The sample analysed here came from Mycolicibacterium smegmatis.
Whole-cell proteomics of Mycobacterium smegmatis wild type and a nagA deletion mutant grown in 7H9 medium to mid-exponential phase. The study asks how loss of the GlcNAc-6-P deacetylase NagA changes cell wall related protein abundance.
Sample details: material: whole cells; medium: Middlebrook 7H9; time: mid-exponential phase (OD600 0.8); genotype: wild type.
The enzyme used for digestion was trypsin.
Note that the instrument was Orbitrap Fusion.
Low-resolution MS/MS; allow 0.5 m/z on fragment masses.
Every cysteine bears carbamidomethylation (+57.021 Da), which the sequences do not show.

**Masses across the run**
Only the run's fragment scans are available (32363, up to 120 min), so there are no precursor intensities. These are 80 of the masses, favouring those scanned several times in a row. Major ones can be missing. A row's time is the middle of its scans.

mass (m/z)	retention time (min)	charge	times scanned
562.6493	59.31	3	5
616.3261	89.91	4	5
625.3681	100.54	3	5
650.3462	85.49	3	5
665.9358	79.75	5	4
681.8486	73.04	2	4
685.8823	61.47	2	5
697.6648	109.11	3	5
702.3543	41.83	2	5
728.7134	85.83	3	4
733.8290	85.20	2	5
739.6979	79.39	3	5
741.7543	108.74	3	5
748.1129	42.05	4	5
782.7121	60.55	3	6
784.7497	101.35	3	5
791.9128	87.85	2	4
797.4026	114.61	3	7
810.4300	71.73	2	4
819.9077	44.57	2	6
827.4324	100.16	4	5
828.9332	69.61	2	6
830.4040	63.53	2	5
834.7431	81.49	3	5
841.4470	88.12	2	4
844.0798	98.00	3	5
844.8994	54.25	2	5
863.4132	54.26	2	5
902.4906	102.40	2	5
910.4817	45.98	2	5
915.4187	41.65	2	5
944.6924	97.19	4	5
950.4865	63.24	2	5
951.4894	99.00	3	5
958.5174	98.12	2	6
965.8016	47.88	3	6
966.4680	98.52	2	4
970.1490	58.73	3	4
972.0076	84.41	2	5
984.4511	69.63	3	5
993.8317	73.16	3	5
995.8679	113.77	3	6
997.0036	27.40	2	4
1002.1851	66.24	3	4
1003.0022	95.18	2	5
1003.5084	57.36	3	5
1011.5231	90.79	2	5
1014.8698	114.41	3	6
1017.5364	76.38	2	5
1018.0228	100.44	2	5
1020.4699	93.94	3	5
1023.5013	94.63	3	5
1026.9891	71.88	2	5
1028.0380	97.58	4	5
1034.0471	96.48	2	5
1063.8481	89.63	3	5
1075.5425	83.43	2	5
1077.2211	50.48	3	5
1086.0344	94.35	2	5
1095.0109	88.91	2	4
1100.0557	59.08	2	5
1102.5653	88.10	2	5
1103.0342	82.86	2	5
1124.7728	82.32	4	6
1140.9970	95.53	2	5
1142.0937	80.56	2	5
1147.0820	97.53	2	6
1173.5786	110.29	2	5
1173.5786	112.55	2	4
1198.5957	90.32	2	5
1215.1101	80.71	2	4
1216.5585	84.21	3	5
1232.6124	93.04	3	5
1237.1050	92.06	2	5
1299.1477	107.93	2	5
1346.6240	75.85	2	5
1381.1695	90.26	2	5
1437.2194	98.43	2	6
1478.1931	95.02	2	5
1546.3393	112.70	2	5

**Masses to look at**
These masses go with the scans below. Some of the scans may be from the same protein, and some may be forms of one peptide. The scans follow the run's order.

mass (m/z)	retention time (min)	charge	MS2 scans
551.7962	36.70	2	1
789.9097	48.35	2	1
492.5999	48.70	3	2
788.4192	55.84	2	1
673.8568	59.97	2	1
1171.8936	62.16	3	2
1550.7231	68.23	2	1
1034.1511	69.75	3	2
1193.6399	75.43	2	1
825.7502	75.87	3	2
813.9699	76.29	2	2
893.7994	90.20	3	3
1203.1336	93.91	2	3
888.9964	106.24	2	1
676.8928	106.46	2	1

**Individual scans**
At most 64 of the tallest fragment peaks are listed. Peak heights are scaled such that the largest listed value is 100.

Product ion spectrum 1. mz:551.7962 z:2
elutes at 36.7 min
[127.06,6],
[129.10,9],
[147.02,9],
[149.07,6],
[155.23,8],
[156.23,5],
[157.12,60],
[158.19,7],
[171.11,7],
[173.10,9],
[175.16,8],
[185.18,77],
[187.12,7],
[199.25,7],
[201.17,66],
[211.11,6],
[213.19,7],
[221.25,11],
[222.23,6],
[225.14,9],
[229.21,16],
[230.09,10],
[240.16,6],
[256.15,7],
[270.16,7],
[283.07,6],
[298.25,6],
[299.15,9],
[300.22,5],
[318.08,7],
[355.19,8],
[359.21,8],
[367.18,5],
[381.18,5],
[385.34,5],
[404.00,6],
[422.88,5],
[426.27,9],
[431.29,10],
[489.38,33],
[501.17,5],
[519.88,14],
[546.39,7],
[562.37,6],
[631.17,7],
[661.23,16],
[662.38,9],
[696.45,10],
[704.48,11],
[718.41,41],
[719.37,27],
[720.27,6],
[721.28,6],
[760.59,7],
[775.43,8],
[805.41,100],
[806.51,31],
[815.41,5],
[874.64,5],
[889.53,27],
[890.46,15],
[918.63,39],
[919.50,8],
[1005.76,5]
Peak assignments: 805.41 y_9 | 185.18 b_2 | 157.12 a_2 or y_1-18 | 718.41 y_8 | 918.63 y_10 | 489.38 y_5 | 806.51 y_9+i | 175.16 y_1 | 919.50 y_10+i | 298.25 b_3 | 385.34 b_4
Candidates, best first: {"ALISGGDSGIGR": "99%"}
From: Short-chain dehydrogenase/reductase SDR (MSMEI_1739, I7G4W0)

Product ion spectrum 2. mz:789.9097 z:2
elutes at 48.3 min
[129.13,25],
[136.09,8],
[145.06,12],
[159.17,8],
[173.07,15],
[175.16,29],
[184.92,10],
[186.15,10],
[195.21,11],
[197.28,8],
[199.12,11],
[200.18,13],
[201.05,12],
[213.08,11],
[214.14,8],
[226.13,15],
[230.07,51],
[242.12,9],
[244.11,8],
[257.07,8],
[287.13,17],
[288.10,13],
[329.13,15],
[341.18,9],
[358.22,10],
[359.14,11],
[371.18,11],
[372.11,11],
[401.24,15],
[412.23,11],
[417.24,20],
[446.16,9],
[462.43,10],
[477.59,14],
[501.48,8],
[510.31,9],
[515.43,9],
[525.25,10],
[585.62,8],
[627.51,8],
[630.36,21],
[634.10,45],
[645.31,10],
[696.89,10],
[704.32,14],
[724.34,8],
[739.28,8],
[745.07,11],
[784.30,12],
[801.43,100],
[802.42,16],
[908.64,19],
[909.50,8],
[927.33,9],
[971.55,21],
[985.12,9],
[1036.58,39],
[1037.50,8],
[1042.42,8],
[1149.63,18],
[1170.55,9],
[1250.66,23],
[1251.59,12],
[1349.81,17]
Peak assignments: 230.07 b_2 | 1036.58 y_9 | 175.16 y_1 | 1250.66 y_11 | 630.36 y_6 | 1149.63 y_10 | 1349.81 y_12 | 329.13 b_3 | 1251.59 y_11+i | 412.23 b_4-18 | 371.18 y_3 | 213.08 b_2-17 | 525.25 b_5-18 | 515.43 a_5 | 257.07 y_2-17 | 1037.50 y_9+i | 136.09 imm Y
Candidates, best first: {"TQVTIQYDGTTPVR": "99%"}
From: S-adenosylmethionine synthase (metK, A0QWT3)

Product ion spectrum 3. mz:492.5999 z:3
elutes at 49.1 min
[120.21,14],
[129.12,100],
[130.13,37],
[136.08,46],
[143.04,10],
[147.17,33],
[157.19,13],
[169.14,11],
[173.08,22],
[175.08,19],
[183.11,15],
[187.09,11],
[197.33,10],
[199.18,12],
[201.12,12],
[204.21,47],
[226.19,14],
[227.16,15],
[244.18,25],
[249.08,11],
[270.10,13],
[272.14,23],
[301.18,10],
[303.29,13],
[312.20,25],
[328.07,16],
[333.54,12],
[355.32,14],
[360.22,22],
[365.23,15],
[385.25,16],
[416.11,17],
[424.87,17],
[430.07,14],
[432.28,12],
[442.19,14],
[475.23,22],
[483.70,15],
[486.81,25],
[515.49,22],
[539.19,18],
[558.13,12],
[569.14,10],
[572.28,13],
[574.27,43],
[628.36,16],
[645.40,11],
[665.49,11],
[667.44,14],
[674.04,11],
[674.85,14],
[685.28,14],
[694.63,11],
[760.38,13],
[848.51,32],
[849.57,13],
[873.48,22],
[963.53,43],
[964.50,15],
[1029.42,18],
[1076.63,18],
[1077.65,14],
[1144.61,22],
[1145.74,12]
Peak assignments: 129.12 y_1-18 | 204.21 y_2 | 136.08 imm Y | 963.53 y_8 | 147.17 y_1 | 848.51 y_7 | 244.18 b_2 | 486.81 p-18(3+) | 1076.63 y_9 | 424.87 y_7(2+) | 628.36 b_6 | 227.16 b_2-17 | 964.50 y_8+i | 667.44 y_6-18 | 1077.65 y_9+i | 674.85 y_12(2+) | 226.19 b_2-18 | 849.57 y_7+i | 572.28 y_5 | 665.49 b_12(2+) or y_12-18(2+) | 301.18 b_3
Candidates, best first: {"KN(+0.98)GVLDYLRPDGK": "98%"}
From: S-adenosylmethionine synthase (metK, A0QWT3)

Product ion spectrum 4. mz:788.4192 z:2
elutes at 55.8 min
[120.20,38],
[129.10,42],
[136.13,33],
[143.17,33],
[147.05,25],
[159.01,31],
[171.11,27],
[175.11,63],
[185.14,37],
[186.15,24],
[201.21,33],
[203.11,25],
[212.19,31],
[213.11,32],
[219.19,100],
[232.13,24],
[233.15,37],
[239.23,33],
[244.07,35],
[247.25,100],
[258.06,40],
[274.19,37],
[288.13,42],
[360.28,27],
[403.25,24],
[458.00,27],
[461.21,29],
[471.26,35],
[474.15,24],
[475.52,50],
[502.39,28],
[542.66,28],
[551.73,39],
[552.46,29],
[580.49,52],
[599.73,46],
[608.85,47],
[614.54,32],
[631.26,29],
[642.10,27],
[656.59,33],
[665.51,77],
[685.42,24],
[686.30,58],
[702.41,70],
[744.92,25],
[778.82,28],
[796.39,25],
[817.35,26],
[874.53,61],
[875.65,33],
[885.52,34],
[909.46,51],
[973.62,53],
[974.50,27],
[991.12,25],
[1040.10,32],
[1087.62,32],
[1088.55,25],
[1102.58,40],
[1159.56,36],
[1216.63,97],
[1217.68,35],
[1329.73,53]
Peak assignments: 219.19 a_2 | 247.25 b_2 | 1216.63 y_13 | 665.51 y_14(2+) | 702.41 b_7 or y_7 | 874.53 y_9 | 1329.73 y_14 | 580.49 y_12(2+) | 608.85 y_13(2+) | 129.10 y_1-18 | 1102.58 y_11 | 551.73 y_11(2+) | 1159.56 y_12 | 1217.68 y_13+i | 875.65 y_9+i | 631.26 y_6 | 461.21 y_4 | 360.28 y_3 or b_3 | 817.35 y_8 | 147.05 y_1 | 474.15 b_5 | 685.42 y_7-17 or b_7-17
Candidates, best first: {"FVLGGPMGDAGLTGRK": "99%"}
From: S-adenosylmethionine synthase (metK, A0QWT3)

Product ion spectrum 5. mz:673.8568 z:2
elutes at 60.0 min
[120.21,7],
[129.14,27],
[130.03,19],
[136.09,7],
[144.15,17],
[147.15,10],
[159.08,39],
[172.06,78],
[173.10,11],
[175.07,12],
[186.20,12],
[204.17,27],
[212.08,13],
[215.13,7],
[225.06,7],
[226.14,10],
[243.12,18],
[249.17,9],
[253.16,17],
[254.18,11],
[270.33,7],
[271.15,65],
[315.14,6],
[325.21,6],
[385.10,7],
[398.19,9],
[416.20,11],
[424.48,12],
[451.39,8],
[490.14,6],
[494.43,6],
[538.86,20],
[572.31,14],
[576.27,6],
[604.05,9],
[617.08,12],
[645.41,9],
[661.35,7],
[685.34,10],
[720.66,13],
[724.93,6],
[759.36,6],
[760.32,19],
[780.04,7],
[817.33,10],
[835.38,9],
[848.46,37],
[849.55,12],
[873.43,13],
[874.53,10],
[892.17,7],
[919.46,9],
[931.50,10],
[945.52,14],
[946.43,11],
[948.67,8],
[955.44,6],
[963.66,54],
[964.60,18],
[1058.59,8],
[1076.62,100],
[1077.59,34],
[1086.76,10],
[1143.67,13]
Compared with scan 3, the neutral mass is about 129.08 Da lighter. Recurring here: that scan's y_1, y_2, y_5, y_7, y_8 and y_9. Moved by the same mass: that scan's b_3 to 172.06 (b_2 here).
Peak assignments: 1076.62 y_9 | 172.06 b_2 | 271.15 b_3 | 963.66 y_8 | 848.46 y_7 | 1077.59 y_9+i | 129.14 y_1-18 | 204.17 y_2 | 538.86 y_9(2+) | 964.60 y_8+i | 243.12 a_3 | 253.16 b_3-18 | 144.15 a_2 | 945.52 y_8-18 | 572.31 y_5 | 1143.67 b_10 | 186.20 y_2-18 | 617.08 y_11(2+) | 849.55 y_7+i | 946.43 y_8-18+i | 416.20 y_4 | 685.34 y_6 | 931.50 b_8 | 147.15 y_1 | 398.19 y_4-18 | 1058.59 y_9-18 | 136.09 imm Y
Candidates, best first: {"NGVLDYLRPDGK": "99%"}
From: S-adenosylmethionine synthase (metK, A0QWT3)

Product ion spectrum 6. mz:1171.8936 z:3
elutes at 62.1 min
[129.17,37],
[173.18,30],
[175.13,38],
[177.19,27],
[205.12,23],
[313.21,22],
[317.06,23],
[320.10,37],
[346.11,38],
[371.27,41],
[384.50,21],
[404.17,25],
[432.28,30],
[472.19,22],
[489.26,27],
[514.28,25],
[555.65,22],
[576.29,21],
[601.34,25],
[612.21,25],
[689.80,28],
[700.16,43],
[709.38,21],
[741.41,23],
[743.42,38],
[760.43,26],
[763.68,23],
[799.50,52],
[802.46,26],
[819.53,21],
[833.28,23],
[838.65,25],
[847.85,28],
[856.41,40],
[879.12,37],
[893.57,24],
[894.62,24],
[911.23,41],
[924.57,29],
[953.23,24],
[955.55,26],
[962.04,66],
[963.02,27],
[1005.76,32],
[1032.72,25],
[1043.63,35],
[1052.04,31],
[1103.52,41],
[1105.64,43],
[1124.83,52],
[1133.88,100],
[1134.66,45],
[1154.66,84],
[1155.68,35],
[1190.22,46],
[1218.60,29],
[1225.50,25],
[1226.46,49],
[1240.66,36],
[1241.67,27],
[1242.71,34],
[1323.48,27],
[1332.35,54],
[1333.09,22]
Peak assignments: 1133.88 y_22(2+) | 962.04 y_18(2+) | 1332.35 y_26(2+) | 799.50 y_15(2+) | 1190.22 y_23(2+) | 129.17 y_1-18 | 320.10 b_3 | 1242.71 y_11 | 1005.76 y_19(2+) | 432.28 y_4 | 177.19 a_2 | 955.55 y_8 | 1225.50 y_24(2+) or y_11-17 | 893.57 b_19-18(2+) | 205.12 b_2 | 833.28 b_9-18
Candidates, best first: {"GFDGASCGVNVAIGAQSPDIAQGVDTAHETRVEGK": "90%"}
From: S-adenosylmethionine synthase (metK, A0QWT3)

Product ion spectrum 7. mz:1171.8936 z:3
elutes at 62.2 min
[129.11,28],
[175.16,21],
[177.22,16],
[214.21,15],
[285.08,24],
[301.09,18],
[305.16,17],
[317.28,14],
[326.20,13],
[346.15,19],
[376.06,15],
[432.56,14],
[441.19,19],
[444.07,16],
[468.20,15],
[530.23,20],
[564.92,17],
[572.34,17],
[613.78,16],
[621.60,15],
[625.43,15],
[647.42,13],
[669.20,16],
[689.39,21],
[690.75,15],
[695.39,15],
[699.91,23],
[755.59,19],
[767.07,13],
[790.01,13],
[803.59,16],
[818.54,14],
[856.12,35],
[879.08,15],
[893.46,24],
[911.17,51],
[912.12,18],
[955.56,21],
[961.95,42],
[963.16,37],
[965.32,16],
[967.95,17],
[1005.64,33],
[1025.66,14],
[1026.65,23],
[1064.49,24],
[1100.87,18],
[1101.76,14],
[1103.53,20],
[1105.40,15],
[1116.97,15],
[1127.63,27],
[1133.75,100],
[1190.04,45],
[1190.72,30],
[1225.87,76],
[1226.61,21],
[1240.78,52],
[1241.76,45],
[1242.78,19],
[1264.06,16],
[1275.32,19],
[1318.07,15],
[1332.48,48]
Same precursor as scan 6 and at about the same time. The peaks in common include scan 6's y_8, y_18(2+), y_19(2+), y_22(2+), y_23(2+) and y_26(2+).
Peak assignments: 1133.75 y_22(2+) | 1225.87 y_24(2+) | 1332.48 y_26(2+) | 1190.04 y_23(2+) | 961.95 y_18(2+) | 856.12 y_16(2+) | 1005.64 y_19(2+) | 129.11 y_1-18 | 1127.63 y_10 | 1064.49 b_11 | 893.46 b_19-18(2+) | 1026.65 y_9 | 699.91 y_13(2+) | 689.39 y_6 | 955.56 y_8 | 1275.32 y_25(2+) | 177.22 a_2 | 965.32 b_10 | 695.39 b_7 | 1105.40 y_21(2+) | 818.54 y_7
Candidates, best first: {"GFDGASCGVNVAIGAQSPDIAQGVDTAHETRVEGK": "99%"}
From: S-adenosylmethionine synthase (metK, A0QWT3)

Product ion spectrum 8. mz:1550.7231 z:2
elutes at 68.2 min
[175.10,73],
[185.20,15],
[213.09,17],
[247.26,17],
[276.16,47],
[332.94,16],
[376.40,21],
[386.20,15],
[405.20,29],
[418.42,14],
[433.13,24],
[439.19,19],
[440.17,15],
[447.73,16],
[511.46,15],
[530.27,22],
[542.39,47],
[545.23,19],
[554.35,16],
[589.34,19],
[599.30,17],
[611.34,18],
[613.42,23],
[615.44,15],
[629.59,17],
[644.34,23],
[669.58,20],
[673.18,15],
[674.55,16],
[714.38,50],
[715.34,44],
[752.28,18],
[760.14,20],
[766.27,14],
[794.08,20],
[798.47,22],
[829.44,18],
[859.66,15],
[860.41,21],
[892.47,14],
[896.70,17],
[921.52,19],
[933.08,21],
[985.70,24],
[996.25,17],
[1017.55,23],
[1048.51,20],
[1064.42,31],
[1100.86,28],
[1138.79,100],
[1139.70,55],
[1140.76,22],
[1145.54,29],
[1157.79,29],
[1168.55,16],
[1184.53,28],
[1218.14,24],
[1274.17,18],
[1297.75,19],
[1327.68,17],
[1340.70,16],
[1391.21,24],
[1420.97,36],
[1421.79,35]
Relative to scan 7, this peptide measures about 413.23 Da lighter. The peaks in common include that scan's b_11. Moved by the same mass: scan 7's y_6 to 276.16 (y_2 here), y_7 to 405.20 (y_3 here), y_8 to 542.39 (y_4 here), y_9 to 613.42 (y_5 here), y_10 to 714.38 (y_6 here).
Peak assignments: 175.10 y_1 | 714.38 y_6 | 542.39 y_4 | 276.16 y_2 | 1064.42 b_11 | 405.20 y_3 | 1184.53 y_11 | 1391.21 y_28(2+) | 613.42 y_5 | 1297.75 y_12 | 829.44 y_7 | 752.28 b_8
Candidates, best first: {"GFDGASCGVNVAIGAQSPDIAQGVDTAHETR": "99%"}
From: S-adenosylmethionine synthase (metK, A0QWT3)

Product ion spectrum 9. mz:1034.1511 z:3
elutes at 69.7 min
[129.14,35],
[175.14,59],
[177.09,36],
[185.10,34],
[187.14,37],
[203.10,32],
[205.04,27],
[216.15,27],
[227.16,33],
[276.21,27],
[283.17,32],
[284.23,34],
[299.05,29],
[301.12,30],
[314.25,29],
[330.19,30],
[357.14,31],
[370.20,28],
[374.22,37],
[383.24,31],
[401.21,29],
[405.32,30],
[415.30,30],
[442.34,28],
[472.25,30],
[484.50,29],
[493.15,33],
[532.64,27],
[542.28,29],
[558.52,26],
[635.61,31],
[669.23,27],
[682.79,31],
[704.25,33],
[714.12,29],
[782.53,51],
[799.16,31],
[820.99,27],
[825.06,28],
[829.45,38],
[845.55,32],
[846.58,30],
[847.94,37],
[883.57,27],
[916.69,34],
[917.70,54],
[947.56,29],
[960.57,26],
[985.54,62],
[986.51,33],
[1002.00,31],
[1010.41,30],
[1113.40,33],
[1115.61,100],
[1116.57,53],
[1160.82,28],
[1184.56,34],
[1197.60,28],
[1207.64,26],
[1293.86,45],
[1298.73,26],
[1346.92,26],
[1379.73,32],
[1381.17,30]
The same neutral mass as scan 8, at another charge, but 2 min later. Shared peaks include that scan's y_1, y_2, y_3, y_4, y_6, y_7 and y_11.
Peak assignments: 985.54 y_9 | 175.14 y_1 | 829.45 y_7 | 187.14 b_2-18 | 177.09 a_2 | 1184.56 y_11 | 1113.40 y_10 | 986.51 y_9+i | 203.10 y_3(2+) | 799.16 y_15(2+) | 405.32 y_3 | 415.30 y_7(2+) | 542.28 y_4 | 714.12 y_6 | 205.04 b_2 | 276.21 y_2
Candidates, best first: {"GFDGASCGVNVAIGAQSPDIAQGVDTAHETR": "90%"}
From: S-adenosylmethionine synthase (metK, A0QWT3)

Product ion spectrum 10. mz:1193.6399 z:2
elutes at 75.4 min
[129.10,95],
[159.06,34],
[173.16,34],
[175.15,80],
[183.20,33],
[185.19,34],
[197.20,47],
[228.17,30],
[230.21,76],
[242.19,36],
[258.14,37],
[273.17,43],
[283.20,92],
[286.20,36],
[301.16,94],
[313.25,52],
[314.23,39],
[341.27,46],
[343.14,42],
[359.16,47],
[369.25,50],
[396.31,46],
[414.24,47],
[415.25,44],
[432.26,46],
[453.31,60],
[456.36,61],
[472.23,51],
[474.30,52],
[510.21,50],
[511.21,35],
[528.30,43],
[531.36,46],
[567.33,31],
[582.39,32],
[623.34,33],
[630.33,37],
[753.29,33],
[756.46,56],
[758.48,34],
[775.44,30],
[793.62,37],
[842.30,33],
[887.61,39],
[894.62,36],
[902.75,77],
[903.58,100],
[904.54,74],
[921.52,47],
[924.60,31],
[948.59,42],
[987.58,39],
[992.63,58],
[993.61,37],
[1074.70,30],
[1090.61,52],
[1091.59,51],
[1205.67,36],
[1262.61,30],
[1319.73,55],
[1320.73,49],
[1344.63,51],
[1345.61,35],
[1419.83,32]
Peak assignments: 129.10 y_1-18 | 301.16 b_4 | 283.20 b_4-18 | 230.21 b_3 | 453.31 b_6-18 | 992.63 y_8 | 756.46 b_9 | 1319.73 y_11 | 474.30 y_4 | 1320.73 y_11+i | 414.24 b_5 | 921.52 y_7 | 396.31 b_5-18 | 528.30 b_7 | 630.33 y_5 | 993.61 y_8+i | 1205.67 y_10 | 173.16 b_2 | 758.48 y_6 | 1074.70 y_9-17
Candidates, best first: {"TAGALGGIDIVVNNVAYQRPTEK": "99%"}
From: Short-chain dehydrogenase/reductase SDR (MSMEI_1739, I7G4W0)

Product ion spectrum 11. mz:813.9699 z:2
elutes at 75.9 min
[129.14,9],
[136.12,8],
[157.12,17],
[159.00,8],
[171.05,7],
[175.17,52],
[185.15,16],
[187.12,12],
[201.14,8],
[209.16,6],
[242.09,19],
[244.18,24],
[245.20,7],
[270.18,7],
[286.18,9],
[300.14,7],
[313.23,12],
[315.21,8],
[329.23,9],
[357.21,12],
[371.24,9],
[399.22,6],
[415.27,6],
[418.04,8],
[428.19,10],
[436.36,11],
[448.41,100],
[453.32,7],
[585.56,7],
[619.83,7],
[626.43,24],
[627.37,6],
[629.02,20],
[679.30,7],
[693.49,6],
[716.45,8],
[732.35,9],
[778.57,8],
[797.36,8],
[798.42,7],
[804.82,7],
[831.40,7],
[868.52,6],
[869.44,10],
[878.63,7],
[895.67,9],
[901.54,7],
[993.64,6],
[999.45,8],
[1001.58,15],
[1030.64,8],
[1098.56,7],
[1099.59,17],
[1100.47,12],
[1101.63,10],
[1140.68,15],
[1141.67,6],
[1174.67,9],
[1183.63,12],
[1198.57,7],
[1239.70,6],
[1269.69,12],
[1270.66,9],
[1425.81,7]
Peak assignments: 448.41 y_8(2+) | 175.17 y_1 | 626.43 y_6 | 629.02 y_11(2+) | 242.09 b_3 | 157.12 a_2 or y_1-18 | 185.15 b_2 | 1001.58 b_9 | 1140.68 y_10-17 | 732.35 b_7 | 895.67 y_8 | 371.24 b_4 | 778.57 y_14(2+) | 1098.56 b_10 | 878.63 y_8-17 | 1425.81 y_13-17 | 693.49 y_12(2+) | 1239.70 y_11-17 | 993.64 y_9-17 | 627.37 y_6+i
Candidates, best first: {"AIGEVFDLRPAAIVR": "99%"}
From: S-adenosylmethionine synthase (metK, A0QWT3)

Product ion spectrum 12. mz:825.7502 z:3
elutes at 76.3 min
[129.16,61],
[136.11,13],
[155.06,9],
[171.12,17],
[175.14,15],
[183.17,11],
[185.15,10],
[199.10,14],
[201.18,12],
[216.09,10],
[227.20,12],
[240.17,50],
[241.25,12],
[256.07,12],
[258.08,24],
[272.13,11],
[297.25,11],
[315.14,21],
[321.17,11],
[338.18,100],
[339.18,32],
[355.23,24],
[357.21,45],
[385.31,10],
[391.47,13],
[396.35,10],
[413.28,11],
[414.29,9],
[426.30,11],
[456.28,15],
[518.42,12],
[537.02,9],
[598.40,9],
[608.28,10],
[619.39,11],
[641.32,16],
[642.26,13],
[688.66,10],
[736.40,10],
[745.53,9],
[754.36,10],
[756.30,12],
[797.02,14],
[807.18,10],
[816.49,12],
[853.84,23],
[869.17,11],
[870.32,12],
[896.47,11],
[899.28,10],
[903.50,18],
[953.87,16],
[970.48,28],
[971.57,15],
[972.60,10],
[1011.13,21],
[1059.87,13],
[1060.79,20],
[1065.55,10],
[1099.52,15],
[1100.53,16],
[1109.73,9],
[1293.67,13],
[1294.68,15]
Peak assignments: 338.18 y_2 | 240.17 b_2-18 | 357.21 b_3 | 970.48 y_8 | 258.08 b_2 | 641.32 y_5 | 175.14 y_1 | 456.28 b_4 | 1099.52 y_9 | 971.57 y_8+i | 797.02 y_14(2+) | 1293.67 y_11 | 136.11 imm Y | 756.30 y_6 | 227.20 y_3(2+) | 321.17 y_2-17 or y_5(2+) | 1109.73 y_20(2+)
Candidates, best first: {"EKVVNTVLADLGHETLDTSDYR": "99%"}
From: S-adenosylmethionine synthase (metK, A0QWT3)

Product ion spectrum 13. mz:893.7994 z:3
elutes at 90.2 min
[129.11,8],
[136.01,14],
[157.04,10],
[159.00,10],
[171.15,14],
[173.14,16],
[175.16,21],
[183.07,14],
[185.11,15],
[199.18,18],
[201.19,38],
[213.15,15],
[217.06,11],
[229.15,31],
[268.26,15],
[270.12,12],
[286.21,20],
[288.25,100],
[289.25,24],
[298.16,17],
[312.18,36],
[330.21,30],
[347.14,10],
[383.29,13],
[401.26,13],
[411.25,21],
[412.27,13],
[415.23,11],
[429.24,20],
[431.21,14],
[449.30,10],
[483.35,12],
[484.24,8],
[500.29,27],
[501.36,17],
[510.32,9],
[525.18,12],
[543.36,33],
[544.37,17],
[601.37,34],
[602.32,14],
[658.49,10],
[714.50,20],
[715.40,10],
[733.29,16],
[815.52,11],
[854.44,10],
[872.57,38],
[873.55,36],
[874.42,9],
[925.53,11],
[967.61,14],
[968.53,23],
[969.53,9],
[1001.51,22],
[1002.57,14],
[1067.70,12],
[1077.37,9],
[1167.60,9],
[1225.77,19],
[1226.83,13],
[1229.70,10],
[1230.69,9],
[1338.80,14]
Peak assignments: 288.25 y_2 | 872.57 y_8 | 201.19 a_2 | 312.18 b_3-18 | 601.37 y_5 | 229.15 b_2 | 330.21 b_3 | 500.29 y_4 | 1001.51 y_9 | 411.25 b_4-18 | 175.16 y_1 | 429.24 b_4 | 714.50 y_6 | 602.32 y_5+i | 1002.57 y_9+i | 401.26 a_4 | 1067.70 y_20-18(2+) | 815.52 y_7 | 715.40 y_6+i | 1229.70 y_11 | 510.32 b_5-18 | 1230.69 y_11+i
Candidates, best first: {"LDTVVLSTQHADGIDLEGTLTPDIR": "99%"}
From: S-adenosylmethionine synthase (metK, A0QWT3)

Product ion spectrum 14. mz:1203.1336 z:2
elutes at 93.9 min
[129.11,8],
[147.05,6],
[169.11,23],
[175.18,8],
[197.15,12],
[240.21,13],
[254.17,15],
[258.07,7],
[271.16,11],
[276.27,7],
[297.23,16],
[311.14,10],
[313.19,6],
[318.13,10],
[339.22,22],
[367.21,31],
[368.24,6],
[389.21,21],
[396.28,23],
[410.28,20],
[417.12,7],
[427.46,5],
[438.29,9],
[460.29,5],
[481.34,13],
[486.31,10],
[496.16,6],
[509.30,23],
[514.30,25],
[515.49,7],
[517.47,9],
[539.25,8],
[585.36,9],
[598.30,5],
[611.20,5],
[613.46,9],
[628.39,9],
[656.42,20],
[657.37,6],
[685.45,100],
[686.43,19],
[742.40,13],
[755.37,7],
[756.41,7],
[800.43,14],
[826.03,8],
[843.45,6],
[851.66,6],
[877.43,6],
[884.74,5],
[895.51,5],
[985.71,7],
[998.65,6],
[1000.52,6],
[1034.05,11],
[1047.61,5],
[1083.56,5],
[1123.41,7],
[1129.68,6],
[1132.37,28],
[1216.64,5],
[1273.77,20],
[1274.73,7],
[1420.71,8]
Peak assignments: 685.45 y_6 | 1132.37 y_21(2+) | 396.28 b_5 | 509.30 b_6 | 339.22 b_4 | 389.21 y_3 | 656.42 b_7 | 1273.77 y_12 | 686.43 y_6+i | 800.43 y_7 | 240.21 b_3 | 481.34 a_6 | 1034.05 y_19(2+) | 311.14 a_4 | 517.47 y_4 | 628.39 a_7 | 826.03 y_15(2+) | 129.11 y_1-18 | 1420.71 y_13 | 258.07 y_2-18 | 1274.73 y_12+i | 755.37 b_8 | 276.27 y_2 | 985.71 b_10 | 147.05 y_1 | 657.37 b_7+i | 1129.68 y_10 | 1000.52 y_9 | 1083.56 y_20(2+) | 1216.64 y_11
Candidates, best first: {"AAPVGLFVETFGSETVDPAKIEK": "98%"}
From: S-adenosylmethionine synthase (metK, A0QWT3)

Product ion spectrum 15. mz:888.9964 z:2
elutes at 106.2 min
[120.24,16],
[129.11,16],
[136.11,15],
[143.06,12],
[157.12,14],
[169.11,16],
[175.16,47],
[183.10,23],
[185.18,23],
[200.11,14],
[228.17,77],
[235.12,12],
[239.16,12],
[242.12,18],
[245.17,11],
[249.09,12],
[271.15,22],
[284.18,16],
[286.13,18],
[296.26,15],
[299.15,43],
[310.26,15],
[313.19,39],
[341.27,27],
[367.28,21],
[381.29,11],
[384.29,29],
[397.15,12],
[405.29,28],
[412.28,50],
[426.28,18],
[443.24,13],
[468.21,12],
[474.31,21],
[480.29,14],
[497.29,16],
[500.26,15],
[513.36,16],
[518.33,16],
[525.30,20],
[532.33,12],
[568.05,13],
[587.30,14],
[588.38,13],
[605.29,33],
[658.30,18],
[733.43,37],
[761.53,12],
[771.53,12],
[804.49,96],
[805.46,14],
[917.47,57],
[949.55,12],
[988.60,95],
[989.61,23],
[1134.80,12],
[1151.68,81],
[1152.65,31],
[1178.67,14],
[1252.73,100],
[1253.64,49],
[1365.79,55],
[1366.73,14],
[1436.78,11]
Peak assignments: 1252.73 y_11 | 804.49 y_7 | 988.60 y_9 | 1151.68 y_10 | 228.17 b_3 | 917.47 y_8 | 1365.79 y_12 | 412.28 b_5 | 1253.64 y_11+i | 175.16 y_1 | 733.43 y_6 | 605.29 y_5 | 1152.65 y_10+i | 384.29 a_5 | 405.29 y_3 | 341.27 b_4 | 989.61 y_9+i | 525.30 b_6 | 286.13 y_2-18 | 518.33 y_4 | 129.11 b_2 | 500.26 y_4-18 | 136.11 imm Y | 587.30 y_5-18 | 200.11 a_3 | 805.46 y_7+i | 1366.73 y_12+i | 157.12 y_1-18 | 761.53 a_8 | 771.53 b_8-18 | 1436.78 y_13
Candidates, best first: {"GAVIALTYALAQSLTER": "99%"}
From: Short-chain dehydrogenase/reductase SDR (MSMEI_1739, I7G4W0)

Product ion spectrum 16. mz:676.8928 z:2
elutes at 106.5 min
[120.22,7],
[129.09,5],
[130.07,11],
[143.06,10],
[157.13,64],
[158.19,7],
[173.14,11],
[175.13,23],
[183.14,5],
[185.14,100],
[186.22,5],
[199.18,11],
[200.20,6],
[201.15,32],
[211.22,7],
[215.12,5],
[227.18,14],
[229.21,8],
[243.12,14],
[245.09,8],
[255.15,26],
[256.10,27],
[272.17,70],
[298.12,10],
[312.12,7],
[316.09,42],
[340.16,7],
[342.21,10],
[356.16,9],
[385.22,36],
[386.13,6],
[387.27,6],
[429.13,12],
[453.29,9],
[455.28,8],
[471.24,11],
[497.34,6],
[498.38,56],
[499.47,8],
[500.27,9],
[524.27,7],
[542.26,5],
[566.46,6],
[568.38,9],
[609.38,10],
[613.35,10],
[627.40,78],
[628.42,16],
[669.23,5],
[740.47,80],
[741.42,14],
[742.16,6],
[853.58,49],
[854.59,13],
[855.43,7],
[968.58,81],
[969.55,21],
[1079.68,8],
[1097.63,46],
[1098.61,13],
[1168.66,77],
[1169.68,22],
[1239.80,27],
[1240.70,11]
Peak assignments: 185.14 b_2 | 968.58 y_8 | 740.47 y_6 | 627.40 y_5 | 1168.66 y_10 | 272.17 y_2 | 157.13 a_2 or y_1-18 | 498.38 y_4 | 853.58 y_7 | 1097.63 y_9 | 385.22 y_3 or b_4 | 256.10 b_3 | 1239.80 y_11 | 255.15 y_2-17 | 175.13 y_1 | 1169.68 y_10+i | 969.55 y_8+i | 628.42 y_5+i | 741.42 y_6+i | 1098.61 y_9+i | 854.59 y_7+i | 1240.70 y_11+i | 609.38 y_5-18 | 613.35 b_6 | 500.27 b_5 | 499.47 y_4+i | 1079.68 y_9-18 | 855.43 b_8
Candidates, best first: {"LAAEDLLELLPR": "99%"}
From: GntR family transcriptional regulator (MSMEI_0520, I7G1Z3)

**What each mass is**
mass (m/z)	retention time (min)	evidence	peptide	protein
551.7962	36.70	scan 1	ALISGGDSGIGR	Short-chain dehydrogenase/reductase SDR (I7G4W0)
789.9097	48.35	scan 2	TQVTIQYDGTTPVR	metK
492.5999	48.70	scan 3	KN(+0.98)GVLDYLRPDGK	metK
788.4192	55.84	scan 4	FVLGGPMGDAGLTGRK	metK
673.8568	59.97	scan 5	NGVLDYLRPDGK	metK
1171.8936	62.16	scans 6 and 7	GFDGASCGVNVAIGAQSPDIAQGVDTAHETRVEGK	metK
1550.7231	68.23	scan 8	GFDGASCGVNVAIGAQSPDIAQGVDTAHETR	metK
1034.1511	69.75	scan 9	GFDGASCGVNVAIGAQSPDIAQGVDTAHETR	metK
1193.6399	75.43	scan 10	TAGALGGIDIVVNNVAYQRPTEK	Short-chain dehydrogenase/reductase SDR (I7G4W0)
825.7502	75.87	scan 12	EKVVNTVLADLGHETLDTSDYR	metK
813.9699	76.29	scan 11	AIGEVFDLRPAAIVR	metK
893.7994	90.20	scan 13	LDTVVLSTQHADGIDLEGTLTPDIR	metK
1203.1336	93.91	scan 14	AAPVGLFVETFGSETVDPAKIEK	metK
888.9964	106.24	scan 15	GAVIALTYALAQSLTER	Short-chain dehydrogenase/reductase SDR (I7G4W0)
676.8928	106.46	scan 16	LAAEDLLELLPR	GntR family transcriptional regulator (I7G1Z3)

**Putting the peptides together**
- Scans 1, 10 and 15: 3 peptides of Short-chain dehydrogenase/reductase SDR (MSMEI_1739, I7G4W0). These scans cover residues 53-64, 122-144 and 204-220 of its 295 residues.
- Scans 2, 3, 4, 5, 6, 7, 8, 9, 11, 12, 13 and 14: 10 peptides of S-adenosylmethionine synthase (metK, A0QWT3). These scans cover residues 85-119, 165-238, 247-262 and 322-359 of its 399 residues.